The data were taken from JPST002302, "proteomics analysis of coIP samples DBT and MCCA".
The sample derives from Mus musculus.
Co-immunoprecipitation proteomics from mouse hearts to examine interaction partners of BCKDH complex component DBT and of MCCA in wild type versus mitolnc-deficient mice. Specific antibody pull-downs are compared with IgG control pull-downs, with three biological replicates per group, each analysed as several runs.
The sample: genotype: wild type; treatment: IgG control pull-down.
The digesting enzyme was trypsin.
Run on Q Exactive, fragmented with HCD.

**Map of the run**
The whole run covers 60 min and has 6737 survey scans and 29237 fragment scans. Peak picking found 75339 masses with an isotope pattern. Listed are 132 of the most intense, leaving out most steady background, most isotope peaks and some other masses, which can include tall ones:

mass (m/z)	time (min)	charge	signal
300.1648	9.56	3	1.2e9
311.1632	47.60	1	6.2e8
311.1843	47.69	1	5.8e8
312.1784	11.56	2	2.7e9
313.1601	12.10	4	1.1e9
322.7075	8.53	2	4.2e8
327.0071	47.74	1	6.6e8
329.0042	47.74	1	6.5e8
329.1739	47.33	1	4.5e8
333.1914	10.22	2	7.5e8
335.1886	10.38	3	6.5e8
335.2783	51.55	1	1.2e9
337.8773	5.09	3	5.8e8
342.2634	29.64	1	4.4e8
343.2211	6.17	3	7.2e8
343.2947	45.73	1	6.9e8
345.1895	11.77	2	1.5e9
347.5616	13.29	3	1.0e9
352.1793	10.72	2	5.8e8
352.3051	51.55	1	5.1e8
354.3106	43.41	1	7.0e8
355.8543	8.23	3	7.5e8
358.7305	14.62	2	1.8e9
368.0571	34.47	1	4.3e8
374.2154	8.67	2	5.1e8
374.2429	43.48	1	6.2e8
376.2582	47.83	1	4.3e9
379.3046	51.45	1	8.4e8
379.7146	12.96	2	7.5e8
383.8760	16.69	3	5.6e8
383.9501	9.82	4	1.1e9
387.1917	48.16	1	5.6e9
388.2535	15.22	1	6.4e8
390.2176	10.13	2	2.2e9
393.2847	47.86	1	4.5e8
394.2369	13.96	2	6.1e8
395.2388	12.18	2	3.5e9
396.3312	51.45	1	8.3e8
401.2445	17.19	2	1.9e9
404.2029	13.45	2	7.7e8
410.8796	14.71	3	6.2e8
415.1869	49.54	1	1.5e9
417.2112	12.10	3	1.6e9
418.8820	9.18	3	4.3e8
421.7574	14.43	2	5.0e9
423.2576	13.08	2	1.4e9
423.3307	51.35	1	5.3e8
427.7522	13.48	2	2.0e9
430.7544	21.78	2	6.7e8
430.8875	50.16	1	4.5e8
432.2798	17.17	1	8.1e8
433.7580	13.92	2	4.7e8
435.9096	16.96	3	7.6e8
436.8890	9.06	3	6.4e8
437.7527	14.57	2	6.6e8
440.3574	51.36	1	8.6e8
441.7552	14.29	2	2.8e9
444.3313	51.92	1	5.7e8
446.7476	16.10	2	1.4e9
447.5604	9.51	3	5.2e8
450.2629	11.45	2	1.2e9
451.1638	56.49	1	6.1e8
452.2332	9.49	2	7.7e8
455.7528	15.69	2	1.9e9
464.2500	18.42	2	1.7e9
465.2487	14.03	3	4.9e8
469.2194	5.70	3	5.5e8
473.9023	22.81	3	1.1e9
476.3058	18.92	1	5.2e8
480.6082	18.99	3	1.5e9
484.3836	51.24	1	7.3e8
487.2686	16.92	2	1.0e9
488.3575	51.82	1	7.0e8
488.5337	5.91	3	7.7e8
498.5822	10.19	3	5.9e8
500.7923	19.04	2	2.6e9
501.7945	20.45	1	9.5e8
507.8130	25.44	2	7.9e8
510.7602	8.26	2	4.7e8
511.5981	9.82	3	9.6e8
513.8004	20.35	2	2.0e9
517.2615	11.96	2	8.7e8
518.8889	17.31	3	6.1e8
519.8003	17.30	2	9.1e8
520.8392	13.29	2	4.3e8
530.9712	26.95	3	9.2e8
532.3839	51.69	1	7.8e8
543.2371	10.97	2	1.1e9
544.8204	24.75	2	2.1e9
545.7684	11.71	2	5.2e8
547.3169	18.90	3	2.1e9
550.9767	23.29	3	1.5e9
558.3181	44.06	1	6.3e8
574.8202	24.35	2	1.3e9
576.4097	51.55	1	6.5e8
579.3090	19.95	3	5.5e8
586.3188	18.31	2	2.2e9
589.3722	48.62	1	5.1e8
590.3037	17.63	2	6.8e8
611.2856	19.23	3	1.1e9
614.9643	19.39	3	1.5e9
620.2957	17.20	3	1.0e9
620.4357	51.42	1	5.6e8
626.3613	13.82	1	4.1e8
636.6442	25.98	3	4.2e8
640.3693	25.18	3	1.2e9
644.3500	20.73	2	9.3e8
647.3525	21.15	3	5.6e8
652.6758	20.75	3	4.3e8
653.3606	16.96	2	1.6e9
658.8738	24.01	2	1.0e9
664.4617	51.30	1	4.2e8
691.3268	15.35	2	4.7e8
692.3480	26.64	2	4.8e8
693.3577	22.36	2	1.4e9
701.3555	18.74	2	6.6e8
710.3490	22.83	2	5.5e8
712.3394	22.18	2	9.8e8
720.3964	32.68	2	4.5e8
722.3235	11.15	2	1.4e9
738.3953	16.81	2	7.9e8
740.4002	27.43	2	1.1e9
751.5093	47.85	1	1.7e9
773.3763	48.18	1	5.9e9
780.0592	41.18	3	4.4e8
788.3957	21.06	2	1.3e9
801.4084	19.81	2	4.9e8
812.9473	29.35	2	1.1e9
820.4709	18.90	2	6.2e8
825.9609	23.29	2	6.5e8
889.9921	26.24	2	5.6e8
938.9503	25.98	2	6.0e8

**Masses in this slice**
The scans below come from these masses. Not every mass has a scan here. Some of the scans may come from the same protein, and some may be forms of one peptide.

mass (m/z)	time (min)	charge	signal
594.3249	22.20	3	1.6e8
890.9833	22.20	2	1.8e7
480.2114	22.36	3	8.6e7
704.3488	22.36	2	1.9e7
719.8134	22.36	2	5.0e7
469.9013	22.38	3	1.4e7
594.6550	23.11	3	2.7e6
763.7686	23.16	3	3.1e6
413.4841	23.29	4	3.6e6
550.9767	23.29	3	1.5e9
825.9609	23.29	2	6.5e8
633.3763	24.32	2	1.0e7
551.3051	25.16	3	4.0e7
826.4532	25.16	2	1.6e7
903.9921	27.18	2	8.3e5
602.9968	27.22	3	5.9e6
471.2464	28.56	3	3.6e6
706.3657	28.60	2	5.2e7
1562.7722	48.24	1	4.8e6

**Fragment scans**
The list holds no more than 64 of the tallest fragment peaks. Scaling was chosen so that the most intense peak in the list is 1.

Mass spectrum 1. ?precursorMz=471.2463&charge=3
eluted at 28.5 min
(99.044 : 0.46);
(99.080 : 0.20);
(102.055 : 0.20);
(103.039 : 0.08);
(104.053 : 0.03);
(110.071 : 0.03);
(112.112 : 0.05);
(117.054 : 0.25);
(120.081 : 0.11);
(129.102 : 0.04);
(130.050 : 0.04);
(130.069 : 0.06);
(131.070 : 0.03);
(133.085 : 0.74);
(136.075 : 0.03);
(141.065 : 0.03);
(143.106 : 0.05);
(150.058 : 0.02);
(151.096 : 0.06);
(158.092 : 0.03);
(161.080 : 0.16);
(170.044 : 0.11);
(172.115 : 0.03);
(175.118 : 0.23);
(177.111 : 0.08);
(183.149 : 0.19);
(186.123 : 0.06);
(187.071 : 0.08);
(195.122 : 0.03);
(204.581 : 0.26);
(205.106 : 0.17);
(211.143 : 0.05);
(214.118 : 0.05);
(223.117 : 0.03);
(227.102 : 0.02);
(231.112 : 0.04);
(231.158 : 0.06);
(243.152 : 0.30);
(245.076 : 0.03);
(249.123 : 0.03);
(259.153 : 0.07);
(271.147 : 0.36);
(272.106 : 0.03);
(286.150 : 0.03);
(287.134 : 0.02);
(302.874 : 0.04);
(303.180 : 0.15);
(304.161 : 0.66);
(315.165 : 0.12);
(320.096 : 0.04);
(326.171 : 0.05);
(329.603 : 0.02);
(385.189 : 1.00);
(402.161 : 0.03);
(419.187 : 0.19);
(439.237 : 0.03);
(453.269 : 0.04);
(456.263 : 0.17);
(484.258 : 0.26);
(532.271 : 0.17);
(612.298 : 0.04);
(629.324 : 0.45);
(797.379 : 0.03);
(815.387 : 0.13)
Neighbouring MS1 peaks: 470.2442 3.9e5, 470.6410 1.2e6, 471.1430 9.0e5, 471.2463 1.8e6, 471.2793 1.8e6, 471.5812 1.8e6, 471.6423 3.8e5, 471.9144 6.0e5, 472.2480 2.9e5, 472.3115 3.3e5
Assigned peaks: 175.118 = y1; 304.161 = y2; 419.187 = y3; 532.271 = y4; 629.324 = y5; 315.165 = y5++; 815.387 = y7; 271.147 = b2; 385.189 = b3; 484.258 = b4; 158.092 = y1-NH3; 286.150 = y2-H2O; 287.134 = y2-NH3; 402.161 = y3-NH3; 612.298 = y5-NH3; 797.379 = y7-H2O; 112.112 = a1; 243.152 = a2; 456.263 = a4; 183.149 = internal-PI-CO; 186.123 = internal-NV-CO; 187.071 = internal-GE; 211.143 = internal-PI; 214.118 = internal-NV; 227.102 = internal-EP; 245.076 = internal-DE; 326.171 = internal-PID; 102.055 = Imm-E; 104.053 = Imm-M
Sequence: [Delta:H(2)C(2)]-IMNVIGEPIDER [highly likely]

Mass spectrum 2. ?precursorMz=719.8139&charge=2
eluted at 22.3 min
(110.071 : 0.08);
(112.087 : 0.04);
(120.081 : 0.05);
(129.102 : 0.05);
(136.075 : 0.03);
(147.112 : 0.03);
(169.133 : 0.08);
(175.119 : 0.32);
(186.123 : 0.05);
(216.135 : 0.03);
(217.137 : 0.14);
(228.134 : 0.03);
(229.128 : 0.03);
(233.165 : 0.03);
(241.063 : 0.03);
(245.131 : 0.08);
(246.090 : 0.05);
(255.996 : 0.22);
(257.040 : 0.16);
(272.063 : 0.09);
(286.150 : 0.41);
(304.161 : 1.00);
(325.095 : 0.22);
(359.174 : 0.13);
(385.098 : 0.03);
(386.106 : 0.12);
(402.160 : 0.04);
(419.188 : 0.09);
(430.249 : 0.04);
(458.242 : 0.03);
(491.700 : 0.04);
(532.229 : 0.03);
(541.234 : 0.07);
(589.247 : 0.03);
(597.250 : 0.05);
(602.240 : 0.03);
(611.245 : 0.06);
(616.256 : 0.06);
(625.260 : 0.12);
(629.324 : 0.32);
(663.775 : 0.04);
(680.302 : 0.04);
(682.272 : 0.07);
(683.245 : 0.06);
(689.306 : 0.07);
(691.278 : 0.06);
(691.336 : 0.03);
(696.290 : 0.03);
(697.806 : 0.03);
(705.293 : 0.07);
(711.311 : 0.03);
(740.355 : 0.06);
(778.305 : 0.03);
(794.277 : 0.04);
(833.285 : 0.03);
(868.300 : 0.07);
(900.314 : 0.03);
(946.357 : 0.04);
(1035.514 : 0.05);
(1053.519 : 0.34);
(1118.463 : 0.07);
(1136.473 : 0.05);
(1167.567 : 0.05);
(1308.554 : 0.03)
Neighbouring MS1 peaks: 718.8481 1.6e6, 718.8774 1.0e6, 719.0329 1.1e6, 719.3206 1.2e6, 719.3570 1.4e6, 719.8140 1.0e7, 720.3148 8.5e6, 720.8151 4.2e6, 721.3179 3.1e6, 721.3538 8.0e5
Relative to scan 1, this peptide measures about 26.90 Da heavier. The peaks in common include that scan's y1, y2, y3 and y5.
Assigned peaks: 175.119 = y1; 304.161 = y2; 419.188 = y3; 629.324 = y5; 868.300 = y7; 245.131 = b2; 359.174 = b3; 458.242 = b4; 286.150 = y2-H2O; 402.160 = y3-NH3; 217.137 = a2; 430.249 = a4; 246.090 = internal-MN; 112.087 = Imm-R-NH3
Sequence: IMNVIGEPIDER with an iron(III) ion in place of three protons (+52.911 Da) (unlocalised) [highly likely]

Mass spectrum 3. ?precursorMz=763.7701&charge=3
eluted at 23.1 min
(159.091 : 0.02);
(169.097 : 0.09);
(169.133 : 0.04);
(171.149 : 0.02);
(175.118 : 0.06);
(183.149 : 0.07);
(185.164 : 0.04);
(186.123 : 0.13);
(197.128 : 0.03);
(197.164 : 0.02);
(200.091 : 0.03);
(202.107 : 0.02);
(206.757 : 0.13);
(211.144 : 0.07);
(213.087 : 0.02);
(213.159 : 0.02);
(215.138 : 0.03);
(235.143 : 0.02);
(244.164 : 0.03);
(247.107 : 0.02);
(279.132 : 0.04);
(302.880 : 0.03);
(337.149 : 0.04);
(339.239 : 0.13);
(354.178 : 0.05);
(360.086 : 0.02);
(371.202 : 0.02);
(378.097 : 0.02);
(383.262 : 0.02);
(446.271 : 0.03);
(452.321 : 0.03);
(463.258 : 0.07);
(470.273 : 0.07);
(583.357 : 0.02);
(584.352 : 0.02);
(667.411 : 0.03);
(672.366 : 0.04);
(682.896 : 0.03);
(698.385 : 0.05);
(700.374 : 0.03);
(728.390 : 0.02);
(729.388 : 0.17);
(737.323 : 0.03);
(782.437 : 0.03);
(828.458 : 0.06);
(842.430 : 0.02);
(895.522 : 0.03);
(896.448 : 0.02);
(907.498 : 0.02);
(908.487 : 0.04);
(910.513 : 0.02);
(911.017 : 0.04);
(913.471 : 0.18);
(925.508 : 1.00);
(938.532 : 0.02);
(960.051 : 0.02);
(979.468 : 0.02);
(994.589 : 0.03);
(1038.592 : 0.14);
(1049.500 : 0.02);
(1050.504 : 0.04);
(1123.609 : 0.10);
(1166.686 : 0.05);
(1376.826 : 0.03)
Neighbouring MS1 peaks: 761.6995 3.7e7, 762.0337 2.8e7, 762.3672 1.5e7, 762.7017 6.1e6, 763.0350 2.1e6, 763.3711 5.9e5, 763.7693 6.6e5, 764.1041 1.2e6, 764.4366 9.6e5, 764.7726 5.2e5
Assigned peaks: 175.118 = y1; 446.271 = y4; 672.366 = y6; 729.388 = y7; 828.458 = y8; 925.508 = y9; 463.258 = y9++; 1038.592 = y10; 1166.686 = y11; 1376.826 = y13; 910.513 = y18++; 960.051 = y19++; 371.202 = b3; 470.273 = b4; 583.357 = b5; 698.385 = b6; 842.430 = b8; 913.471 = b9; 1123.609 = b11; 682.896 = b13++; 907.498 = y9-H2O; 908.487 = y9-NH3; 354.178 = b3-NH3; 896.448 = b9-NH3; 169.097 = internal-AP; 169.133 = internal-PV-CO; 183.149 = internal-PI-CO; 185.164 = internal-VL-CO; 197.128 = internal-PV; 211.144 = internal-PI; 213.159 = internal-VL; 215.138 = internal-TL; 339.239 = internal-PIK; 452.321 = internal-PIKI; 911.017 = y18++ M+1
Sequence: GQK[Carbamidomethyl]VLDSGAPIKIPVGPETLGR [more likely than not]

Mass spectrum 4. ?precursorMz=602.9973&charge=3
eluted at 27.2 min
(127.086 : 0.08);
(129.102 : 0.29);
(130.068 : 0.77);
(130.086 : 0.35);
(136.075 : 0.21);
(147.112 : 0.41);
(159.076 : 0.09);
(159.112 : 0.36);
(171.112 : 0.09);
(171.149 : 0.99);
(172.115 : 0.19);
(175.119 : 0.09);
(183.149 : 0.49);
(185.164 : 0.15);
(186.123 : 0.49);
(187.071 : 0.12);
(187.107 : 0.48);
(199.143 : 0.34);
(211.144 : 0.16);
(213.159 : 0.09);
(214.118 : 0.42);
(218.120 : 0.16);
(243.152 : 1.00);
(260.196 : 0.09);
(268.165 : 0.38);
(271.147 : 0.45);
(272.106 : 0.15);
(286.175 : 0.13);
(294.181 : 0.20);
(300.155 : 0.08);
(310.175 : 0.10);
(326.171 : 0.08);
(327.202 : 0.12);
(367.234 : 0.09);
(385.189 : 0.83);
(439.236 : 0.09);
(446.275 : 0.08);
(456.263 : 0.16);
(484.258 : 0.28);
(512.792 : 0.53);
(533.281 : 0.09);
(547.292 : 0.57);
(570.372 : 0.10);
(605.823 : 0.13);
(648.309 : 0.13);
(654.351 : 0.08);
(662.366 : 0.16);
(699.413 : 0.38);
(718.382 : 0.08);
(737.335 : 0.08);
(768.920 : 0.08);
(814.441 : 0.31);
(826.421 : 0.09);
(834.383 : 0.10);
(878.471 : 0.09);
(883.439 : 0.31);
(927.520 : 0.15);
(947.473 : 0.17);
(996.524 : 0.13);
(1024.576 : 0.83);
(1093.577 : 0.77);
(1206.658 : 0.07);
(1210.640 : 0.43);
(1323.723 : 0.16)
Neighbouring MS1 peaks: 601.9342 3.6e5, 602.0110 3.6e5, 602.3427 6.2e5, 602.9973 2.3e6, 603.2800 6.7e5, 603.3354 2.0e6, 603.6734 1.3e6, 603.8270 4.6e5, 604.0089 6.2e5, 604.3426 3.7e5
Relative to scan 1, the neutral mass is about 395.25 Da heavier. The peaks in common include that scan's b2, b3 and b4. Shifted by that mass: scan 1's y1 to 570.372 (y5 here), y2 to 699.413 (y6 here), y3 to 814.441 (y7 here), y4 to 927.520 (y8 here), y5 to 1024.576 (y9 here).
Assigned peaks: 147.112 = y1; 260.196 = y2; 570.372 = y5; 699.413 = y6; 814.441 = y7; 927.520 = y8; 1024.576 = y9; 512.792 = y9++; 1210.640 = y11; 605.823 = y11++; 1323.723 = y12; 662.366 = y12++; 768.920 = y14++; 271.147 = b2; 385.189 = b3; 484.258 = b4; 129.102 = y1-H2O; 130.086 = y1-NH3; 243.152 = a2; 456.263 = a4; 268.165 = internal-GPI; 300.155 = internal-IGE; 326.171 = internal-PID; 327.202 = internal-NVI
Sequence: [Delta:H(2)C(2)]-IMNVIGEPIDERGPIK [highly likely]

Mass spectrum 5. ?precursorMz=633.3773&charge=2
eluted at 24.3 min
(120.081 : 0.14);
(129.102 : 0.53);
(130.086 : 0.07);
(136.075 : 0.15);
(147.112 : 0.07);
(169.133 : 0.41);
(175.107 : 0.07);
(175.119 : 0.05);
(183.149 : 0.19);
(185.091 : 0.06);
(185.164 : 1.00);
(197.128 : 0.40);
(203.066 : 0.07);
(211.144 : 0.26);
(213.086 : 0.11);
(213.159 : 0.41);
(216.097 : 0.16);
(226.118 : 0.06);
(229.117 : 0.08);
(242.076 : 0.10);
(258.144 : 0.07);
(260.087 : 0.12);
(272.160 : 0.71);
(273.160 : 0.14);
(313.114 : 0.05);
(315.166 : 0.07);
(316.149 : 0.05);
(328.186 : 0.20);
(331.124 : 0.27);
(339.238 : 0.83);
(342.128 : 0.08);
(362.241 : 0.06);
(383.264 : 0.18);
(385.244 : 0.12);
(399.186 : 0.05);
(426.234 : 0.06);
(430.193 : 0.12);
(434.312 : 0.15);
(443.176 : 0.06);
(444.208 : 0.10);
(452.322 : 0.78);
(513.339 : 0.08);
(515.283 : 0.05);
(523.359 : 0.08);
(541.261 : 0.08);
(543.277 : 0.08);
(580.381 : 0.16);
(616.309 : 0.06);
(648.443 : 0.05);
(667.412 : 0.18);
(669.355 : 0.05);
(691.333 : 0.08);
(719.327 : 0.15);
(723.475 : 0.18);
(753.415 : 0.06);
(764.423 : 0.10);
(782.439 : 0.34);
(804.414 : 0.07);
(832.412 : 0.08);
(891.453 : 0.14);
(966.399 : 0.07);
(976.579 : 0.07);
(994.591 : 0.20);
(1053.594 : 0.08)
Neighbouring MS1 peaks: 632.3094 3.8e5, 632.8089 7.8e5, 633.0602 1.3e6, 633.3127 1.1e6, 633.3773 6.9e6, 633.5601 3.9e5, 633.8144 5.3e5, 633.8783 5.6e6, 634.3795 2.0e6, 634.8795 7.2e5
Assigned peaks: 175.107 = y2; 272.160 = y3; 385.244 = y4; 513.339 = y5; 723.475 = y7; 362.241 = y7++; 1053.594 = y11; 213.159 = b2; 328.186 = b3; 543.277 = b6; 753.415 = b8; 994.591 = b10; 976.579 = b10-H2O; 185.164 = a2; 515.283 = a6; 216.097 = internal-SGA; 226.118 = internal-GAP; 242.076 = internal-DSG-H2O; 260.087 = internal-DSG; 316.149 = internal-LDS; 331.124 = internal-DSGA; 339.238 = internal-PIK; 452.322 = internal-PIKI; 648.443 = internal-PIKIPV
Sequence: VLDSGAPIKIPVG [almost certain]

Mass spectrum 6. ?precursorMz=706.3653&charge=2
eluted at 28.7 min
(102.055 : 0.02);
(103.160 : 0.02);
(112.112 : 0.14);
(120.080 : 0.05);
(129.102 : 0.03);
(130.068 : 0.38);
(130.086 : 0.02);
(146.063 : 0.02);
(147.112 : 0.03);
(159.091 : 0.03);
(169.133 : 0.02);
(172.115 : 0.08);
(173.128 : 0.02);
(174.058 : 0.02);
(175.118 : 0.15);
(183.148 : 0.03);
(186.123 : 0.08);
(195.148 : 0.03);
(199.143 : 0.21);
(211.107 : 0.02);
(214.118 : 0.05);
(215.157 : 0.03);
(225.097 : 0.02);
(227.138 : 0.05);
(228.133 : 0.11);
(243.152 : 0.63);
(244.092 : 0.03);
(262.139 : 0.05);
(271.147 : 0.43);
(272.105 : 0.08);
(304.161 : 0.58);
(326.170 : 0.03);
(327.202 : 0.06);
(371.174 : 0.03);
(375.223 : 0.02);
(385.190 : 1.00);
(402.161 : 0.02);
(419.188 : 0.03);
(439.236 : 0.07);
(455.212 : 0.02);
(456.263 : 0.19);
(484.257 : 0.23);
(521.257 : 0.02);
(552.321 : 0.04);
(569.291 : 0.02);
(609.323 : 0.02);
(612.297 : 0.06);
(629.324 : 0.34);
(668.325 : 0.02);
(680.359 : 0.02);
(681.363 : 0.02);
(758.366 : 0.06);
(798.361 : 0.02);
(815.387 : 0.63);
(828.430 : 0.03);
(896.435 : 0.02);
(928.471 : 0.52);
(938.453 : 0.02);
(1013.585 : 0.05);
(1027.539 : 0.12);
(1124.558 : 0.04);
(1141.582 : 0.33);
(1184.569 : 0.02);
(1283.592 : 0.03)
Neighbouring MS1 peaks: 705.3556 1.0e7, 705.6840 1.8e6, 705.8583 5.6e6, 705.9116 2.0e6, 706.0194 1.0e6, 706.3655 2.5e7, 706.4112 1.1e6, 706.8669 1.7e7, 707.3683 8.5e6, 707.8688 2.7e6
The same neutral mass as scan 1, in a different charge state and at about the same time. Shared peaks include that scan's b2, b3, b4, y1, y2, y3, y5 and y7.
Assigned peaks: 175.118 = y1; 304.161 = y2; 419.188 = y3; 629.324 = y5; 758.366 = y6; 815.387 = y7; 928.471 = y8; 1027.539 = y9; 1141.582 = y10; 271.147 = b2; 385.190 = b3; 484.257 = b4; 402.161 = y3-NH3; 612.297 = y5-NH3; 371.174 = y6-NH3++; 798.361 = y7-NH3; 1124.558 = y10-NH3; 112.112 = a1; 243.152 = a2; 456.263 = a4; 186.123 = internal-NV-CO; 214.118 = internal-NV; 326.170 = internal-PID; 327.202 = internal-NVI; 455.212 = internal-EPID; 102.055 = Imm-E
Sequence: [Delta:H(2)C(2)]-IMNVIGEPIDER [highly likely]

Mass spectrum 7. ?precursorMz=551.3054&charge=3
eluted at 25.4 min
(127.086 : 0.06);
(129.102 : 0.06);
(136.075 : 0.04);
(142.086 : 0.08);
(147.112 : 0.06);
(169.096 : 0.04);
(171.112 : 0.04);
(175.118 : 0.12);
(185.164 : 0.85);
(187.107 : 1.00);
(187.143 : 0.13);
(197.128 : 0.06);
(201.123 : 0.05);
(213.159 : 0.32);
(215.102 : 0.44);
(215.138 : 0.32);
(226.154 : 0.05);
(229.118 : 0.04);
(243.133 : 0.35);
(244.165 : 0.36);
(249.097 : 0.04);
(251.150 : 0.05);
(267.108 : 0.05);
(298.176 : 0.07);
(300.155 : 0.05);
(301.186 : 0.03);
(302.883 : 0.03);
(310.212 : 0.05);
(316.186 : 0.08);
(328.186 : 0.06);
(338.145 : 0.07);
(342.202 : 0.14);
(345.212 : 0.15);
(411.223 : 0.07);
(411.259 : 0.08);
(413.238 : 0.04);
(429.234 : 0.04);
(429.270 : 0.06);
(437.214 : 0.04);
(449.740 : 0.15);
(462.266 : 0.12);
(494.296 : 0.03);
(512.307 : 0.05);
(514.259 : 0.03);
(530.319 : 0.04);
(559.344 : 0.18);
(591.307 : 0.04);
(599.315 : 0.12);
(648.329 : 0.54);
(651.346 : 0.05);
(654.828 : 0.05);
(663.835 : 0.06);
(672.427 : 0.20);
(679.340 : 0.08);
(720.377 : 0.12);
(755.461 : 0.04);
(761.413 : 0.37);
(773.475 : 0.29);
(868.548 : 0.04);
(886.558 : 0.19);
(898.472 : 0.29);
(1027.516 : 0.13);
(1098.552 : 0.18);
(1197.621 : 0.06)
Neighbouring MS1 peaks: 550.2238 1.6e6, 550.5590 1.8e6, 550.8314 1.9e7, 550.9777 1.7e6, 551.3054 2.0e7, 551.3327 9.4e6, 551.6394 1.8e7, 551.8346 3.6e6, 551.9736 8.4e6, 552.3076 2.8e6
Assigned peaks: 175.118 = y1; 462.266 = y4; 591.307 = y5; 648.329 = y6; 761.413 = y7; 898.472 = y8; 449.740 = y8++; 1027.516 = y9; 514.259 = y9++; 1098.552 = y10; 1197.621 = y11; 599.315 = y11++; 663.835 = y12++; 720.377 = y13++; 213.159 = b2; 654.828 = y12-H2O++; 185.164 = a2; 300.155 = internal-EVA; 338.145 = internal-AQ[Deamidated]H; 342.202 = internal-VLE; 413.238 = internal-LEVA; 437.214 = internal-VAQ[Deamidated]H
Sequence: LVLEVAQ[Deamidated]HLGESTVR [almost certain]

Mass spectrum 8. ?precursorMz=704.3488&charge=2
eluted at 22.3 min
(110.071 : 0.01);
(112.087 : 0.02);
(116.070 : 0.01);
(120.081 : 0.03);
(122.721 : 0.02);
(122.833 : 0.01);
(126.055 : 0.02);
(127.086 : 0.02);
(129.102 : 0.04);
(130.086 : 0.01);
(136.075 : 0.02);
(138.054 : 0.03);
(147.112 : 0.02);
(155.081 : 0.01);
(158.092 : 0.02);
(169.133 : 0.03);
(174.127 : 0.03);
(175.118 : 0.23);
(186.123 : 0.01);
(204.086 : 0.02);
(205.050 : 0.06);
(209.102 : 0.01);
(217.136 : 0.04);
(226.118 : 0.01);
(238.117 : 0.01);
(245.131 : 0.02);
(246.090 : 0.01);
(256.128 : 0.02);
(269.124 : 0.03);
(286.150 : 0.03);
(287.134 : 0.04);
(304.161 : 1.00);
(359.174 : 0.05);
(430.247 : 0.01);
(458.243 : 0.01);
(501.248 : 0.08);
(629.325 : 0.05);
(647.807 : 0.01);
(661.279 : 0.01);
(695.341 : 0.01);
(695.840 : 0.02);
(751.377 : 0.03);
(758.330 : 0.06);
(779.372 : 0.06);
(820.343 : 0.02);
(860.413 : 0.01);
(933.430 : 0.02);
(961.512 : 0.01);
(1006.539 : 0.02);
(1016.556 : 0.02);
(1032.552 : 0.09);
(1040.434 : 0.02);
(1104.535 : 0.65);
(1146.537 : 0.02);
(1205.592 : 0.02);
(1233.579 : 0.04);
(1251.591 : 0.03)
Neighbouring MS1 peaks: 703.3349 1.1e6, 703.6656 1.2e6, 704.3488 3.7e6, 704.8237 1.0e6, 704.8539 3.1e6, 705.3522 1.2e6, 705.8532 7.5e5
Compared with scan 6, this peptide measures about 4.03 Da lighter. The peaks in common include that scan's y1, y2 and y5.
Assigned peaks: 175.118 = y1; 304.161 = y2; 629.325 = y5; 647.807 = y11++; 245.131 = b2; 359.174 = b3; 458.243 = b4; 779.372 = b7; 1104.535 = b10; 1233.579 = b11; 158.092 = y1-NH3; 286.150 = y2-H2O; 287.134 = y2-NH3; 820.343 = y7-NH3; 933.430 = y8-NH3; 1146.537 = y10-NH3; 217.136 = a2; 430.247 = a4; 751.377 = a7; 695.341 = p-H2O++; 695.840 = p-NH3++; 246.090 = internal-MN; 112.087 = Imm-R-NH3
Sequence: IMNVIGEPIDER with a sodium ion in place of a proton (+21.982 Da); the site is not settled [highly likely]

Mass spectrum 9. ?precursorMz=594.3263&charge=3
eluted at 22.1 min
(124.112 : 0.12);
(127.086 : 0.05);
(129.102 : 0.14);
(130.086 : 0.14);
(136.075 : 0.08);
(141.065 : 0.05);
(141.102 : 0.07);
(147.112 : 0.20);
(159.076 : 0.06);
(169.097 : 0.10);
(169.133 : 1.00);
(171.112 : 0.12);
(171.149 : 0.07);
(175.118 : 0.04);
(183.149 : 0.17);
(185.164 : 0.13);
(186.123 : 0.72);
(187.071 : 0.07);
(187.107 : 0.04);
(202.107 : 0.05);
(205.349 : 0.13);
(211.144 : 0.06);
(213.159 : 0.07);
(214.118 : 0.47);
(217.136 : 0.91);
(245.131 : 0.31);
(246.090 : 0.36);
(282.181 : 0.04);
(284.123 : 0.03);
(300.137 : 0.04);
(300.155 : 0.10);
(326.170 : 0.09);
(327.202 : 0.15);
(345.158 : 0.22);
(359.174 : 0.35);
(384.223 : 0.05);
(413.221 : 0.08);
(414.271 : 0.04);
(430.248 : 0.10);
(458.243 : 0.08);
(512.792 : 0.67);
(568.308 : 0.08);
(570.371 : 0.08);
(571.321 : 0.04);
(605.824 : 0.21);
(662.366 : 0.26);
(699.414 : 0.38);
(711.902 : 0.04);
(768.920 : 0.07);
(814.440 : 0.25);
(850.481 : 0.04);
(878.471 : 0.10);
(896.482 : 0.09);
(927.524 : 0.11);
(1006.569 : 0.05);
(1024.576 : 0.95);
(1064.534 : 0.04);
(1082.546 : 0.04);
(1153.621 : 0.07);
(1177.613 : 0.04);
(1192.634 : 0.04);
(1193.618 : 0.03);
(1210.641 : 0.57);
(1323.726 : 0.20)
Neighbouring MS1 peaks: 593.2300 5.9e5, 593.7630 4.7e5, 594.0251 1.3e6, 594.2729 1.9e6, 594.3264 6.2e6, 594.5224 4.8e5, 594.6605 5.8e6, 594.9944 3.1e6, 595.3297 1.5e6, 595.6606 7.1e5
Compared with scan 4, the neutral mass is about 26.01 Da lighter. Shared peaks include that scan's y8, y9, y9++, y11, y11++, y12, y12++ and y14++. Shifted by that mass: scan 4's b2 to 245.131, b3 to 359.174, b4 to 458.243.
Assigned peaks: 147.112 = y1; 414.271 = y4; 570.371 = y5; 699.414 = y6; 814.440 = y7; 927.524 = y8; 1024.576 = y9; 512.792 = y9++; 1153.621 = y10; 1210.641 = y11; 605.824 = y11++; 1323.726 = y12; 662.366 = y12++; 711.902 = y13++; 768.920 = y14++; 245.131 = b2; 359.174 = b3; 458.243 = b4; 571.321 = b5; 1082.546 = b10; 129.102 = y1-H2O; 130.086 = y1-NH3; 1006.569 = y9-H2O; 568.308 = y10-H2O++; 1192.634 = y11-H2O; 1193.618 = y11-NH3; 1064.534 = b10-H2O; 217.136 = a2; 430.248 = a4; 159.076 = internal-GE-CO; 171.112 = internal-IG; 183.149 = internal-PI-CO; 185.164 = internal-VI-CO; 186.123 = internal-NV-CO; 187.071 = internal-GE; 211.144 = internal-PI; 213.159 = internal-VI; 214.118 = internal-NV; 246.090 = internal-MN; 284.123 = internal-GEP; 300.155 = internal-IGE; 326.170 = internal-PID; 327.202 = internal-NVI; 345.158 = internal-MNV; 384.223 = internal-NVIG
Sequence: IMNVIGEPIDERGPIK [almost certain]

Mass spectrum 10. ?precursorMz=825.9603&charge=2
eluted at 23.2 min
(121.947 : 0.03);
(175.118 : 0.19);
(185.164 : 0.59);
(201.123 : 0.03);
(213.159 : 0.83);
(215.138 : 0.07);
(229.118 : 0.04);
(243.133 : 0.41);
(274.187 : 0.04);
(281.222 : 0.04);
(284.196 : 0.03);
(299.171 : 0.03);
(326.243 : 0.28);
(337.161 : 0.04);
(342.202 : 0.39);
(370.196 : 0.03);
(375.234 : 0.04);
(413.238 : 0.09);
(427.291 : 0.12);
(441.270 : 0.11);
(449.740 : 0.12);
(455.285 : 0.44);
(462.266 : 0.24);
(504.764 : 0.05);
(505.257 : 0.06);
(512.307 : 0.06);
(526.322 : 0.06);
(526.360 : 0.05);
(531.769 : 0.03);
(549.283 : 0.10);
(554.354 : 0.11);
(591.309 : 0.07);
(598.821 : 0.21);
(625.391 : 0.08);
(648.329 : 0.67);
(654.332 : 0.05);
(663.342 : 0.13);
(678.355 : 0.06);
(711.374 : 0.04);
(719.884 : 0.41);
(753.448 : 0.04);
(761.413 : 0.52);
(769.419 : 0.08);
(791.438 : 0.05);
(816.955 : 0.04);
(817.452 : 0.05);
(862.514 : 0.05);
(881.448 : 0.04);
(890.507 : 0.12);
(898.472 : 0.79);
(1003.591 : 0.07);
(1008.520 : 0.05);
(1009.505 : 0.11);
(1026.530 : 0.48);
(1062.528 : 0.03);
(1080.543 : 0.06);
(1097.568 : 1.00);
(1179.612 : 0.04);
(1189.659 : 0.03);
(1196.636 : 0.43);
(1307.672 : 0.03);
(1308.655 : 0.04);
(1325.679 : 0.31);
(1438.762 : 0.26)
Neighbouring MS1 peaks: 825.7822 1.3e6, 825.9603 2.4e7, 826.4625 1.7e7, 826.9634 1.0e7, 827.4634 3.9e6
Relative to scan 7, the neutral mass is about 0.99 Da lighter. Shared peaks include scan 7's b2, y1, y4, y5, y6, y7, y8 and y8++. Moved by the same mass, divided by the ion's charge: that scan's y9 to 1026.530, y10 to 1097.568, y11 to 1196.636, y11++ to 598.821, y12++ to 663.342.
Assigned peaks: 175.118 = y1; 274.187 = y2; 375.234 = y3; 462.266 = y4; 591.309 = y5; 648.329 = y6; 761.413 = y7; 898.472 = y8; 449.740 = y8++; 1026.530 = y9; 1097.568 = y10; 549.283 = y10++; 1196.636 = y11; 598.821 = y11++; 1325.679 = y12; 663.342 = y12++; 1438.762 = y13; 719.884 = y13++; 769.419 = y14++; 213.159 = b2; 326.243 = b3; 455.285 = b4; 554.354 = b5; 625.391 = b6; 753.448 = b7; 890.507 = b8; 1003.591 = b9; 1189.659 = b11; 881.448 = y8-NH3; 1008.520 = y9-H2O; 1009.505 = y9-NH3; 504.764 = y9-H2O++; 505.257 = y9-NH3++; 1080.543 = y10-NH3; 1179.612 = y11-NH3; 1307.672 = y12-H2O; 1308.655 = y12-NH3; 654.332 = y12-H2O++; 711.374 = y13-NH3++; 185.164 = a2; 427.291 = a4; 526.360 = a5; 862.514 = a8; 816.955 = p-H2O++; 817.452 = p-NH3++; 201.123 = internal-TV; 215.138 = internal-LE-CO; 229.118 = internal-EV; 243.133 = internal-LE; 299.171 = internal-VAQ; 337.161 = internal-AQH; 342.202 = internal-VLE; 413.238 = internal-LEVA; 441.270 = internal-VLEV
Sequence: LVLEVAQHLGESTVR [almost certain]

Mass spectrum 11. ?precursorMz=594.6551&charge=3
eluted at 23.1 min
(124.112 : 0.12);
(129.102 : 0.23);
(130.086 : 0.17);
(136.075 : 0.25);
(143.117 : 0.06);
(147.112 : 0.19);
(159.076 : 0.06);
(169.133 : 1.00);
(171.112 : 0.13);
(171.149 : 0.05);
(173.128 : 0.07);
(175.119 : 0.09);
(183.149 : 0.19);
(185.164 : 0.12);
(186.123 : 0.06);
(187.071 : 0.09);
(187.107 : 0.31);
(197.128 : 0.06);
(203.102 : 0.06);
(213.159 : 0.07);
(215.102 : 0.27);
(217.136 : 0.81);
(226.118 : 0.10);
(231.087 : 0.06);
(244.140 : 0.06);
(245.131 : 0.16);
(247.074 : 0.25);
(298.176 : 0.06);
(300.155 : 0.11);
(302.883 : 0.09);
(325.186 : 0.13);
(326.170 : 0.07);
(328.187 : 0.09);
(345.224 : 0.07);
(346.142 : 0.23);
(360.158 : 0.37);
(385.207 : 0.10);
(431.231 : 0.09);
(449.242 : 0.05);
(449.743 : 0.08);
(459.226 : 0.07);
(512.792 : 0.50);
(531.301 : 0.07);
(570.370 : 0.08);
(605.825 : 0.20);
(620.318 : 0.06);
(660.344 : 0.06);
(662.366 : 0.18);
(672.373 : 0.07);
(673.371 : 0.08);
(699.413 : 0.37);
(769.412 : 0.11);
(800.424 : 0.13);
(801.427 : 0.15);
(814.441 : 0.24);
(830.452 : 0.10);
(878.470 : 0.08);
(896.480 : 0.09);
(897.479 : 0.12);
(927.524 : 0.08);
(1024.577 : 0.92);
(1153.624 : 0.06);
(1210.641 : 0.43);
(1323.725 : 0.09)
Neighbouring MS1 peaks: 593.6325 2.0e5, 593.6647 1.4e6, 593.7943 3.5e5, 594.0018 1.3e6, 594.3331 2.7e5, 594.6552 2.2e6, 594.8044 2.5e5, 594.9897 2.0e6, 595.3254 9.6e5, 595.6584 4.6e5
Against scan 9, this peptide measures about 0.99 Da heavier. Recurring here: that scan's y8, y9, y9++, y10, y11, y11++, y12 and y12++. Moved by the same mass, divided by the ion's charge: that scan's b3 to 360.158, b4 to 459.226, y14++ to 769.412.
Assigned peaks: 147.112 = y1; 570.370 = y5; 699.413 = y6; 814.441 = y7; 927.524 = y8; 1024.577 = y9; 512.792 = y9++; 1153.624 = y10; 1210.641 = y11; 605.825 = y11++; 1323.725 = y12; 662.366 = y12++; 769.412 = y14++; 245.131 = b2; 360.158 = b3; 459.226 = b4; 129.102 = y1-H2O; 130.086 = y1-NH3; 217.136 = a2; 431.231 = a4; 143.117 = internal-IG-CO; 159.076 = internal-GE-CO; 171.112 = internal-IG; 185.164 = internal-VI-CO; 187.071 = internal-GE; 187.107 = internal-N[Deamidated]V-CO; 213.159 = internal-VI; 215.102 = internal-N[Deamidated]V; 247.074 = internal-MN[Deamidated]; 300.155 = internal-IGE; 326.170 = internal-PID; 328.187 = internal-N[Deamidated]VI; 346.142 = internal-MN[Deamidated]V; 385.207 = internal-N[Deamidated]VIG
Sequence: IMN[Deamidated]VIGEPIDERGPIK [almost certain]

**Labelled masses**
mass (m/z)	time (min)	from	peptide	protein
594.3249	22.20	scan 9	IMNVIGEPIDERGPIK	Atp5f1b
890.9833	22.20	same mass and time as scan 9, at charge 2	IMNVIGEPIDERGPIK	Atp5f1b
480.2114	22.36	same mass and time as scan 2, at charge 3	IMNVIGEPIDER, carrying an iron(III) ion in place of three protons (+52.911 Da) at an undetermined site	Atp5f1b
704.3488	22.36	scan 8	IMNVIGEPIDER with a sodium ion in place of a proton (+21.982 Da) (unlocalised)	Atp5f1b
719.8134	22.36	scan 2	IMNVIGEPIDER with an iron(III) ion in place of three protons (+52.911 Da) (unlocalised)	Atp5f1b
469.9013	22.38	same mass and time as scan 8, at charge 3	IMNVIGEPIDER plus a sodium ion in place of a proton (+21.982 Da), site not determined	Atp5f1b
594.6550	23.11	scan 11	IMN[Deamidated]VIGEPIDERGPIK	Atp5f1b
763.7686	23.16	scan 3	GQK[Carbamidomethyl]VLDSGAPIKIPVGPETLGR (uncertain)	Atp5f1b, if the peptide is right
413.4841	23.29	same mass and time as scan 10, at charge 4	LVLEVAQHLGESTVR	Atp5f1b
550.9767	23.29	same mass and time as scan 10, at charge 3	LVLEVAQHLGESTVR	Atp5f1b
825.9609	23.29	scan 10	LVLEVAQHLGESTVR	Atp5f1b
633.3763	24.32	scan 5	VLDSGAPIKIPVG	Atp5f1b
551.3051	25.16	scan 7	LVLEVAQ[Deamidated]HLGESTVR	Atp5f1b
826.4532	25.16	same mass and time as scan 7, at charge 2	LVLEVAQ[Deamidated]HLGESTVR	Atp5f1b
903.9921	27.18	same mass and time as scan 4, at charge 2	[Delta:H(2)C(2)]-IMNVIGEPIDERGPIK	Atp5f1b
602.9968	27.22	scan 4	[Delta:H(2)C(2)]-IMNVIGEPIDERGPIK	Atp5f1b
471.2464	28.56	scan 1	[Delta:H(2)C(2)]-IMNVIGEPIDER	Atp5f1b
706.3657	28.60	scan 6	[Delta:H(2)C(2)]-IMNVIGEPIDER	Atp5f1b
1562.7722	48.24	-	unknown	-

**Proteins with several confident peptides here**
- Scans 1, 2, 4, 5, 6, 7, 8, 9, 10 and 11: 4 peptides of ATP synthase F(1) complex catalytic subunit beta, mitochondrial (Atp5f1b, P56480). These scans cover residues 95-109, 125-137 and 144-159 of its 529 residues. Scan 3 may belong here too.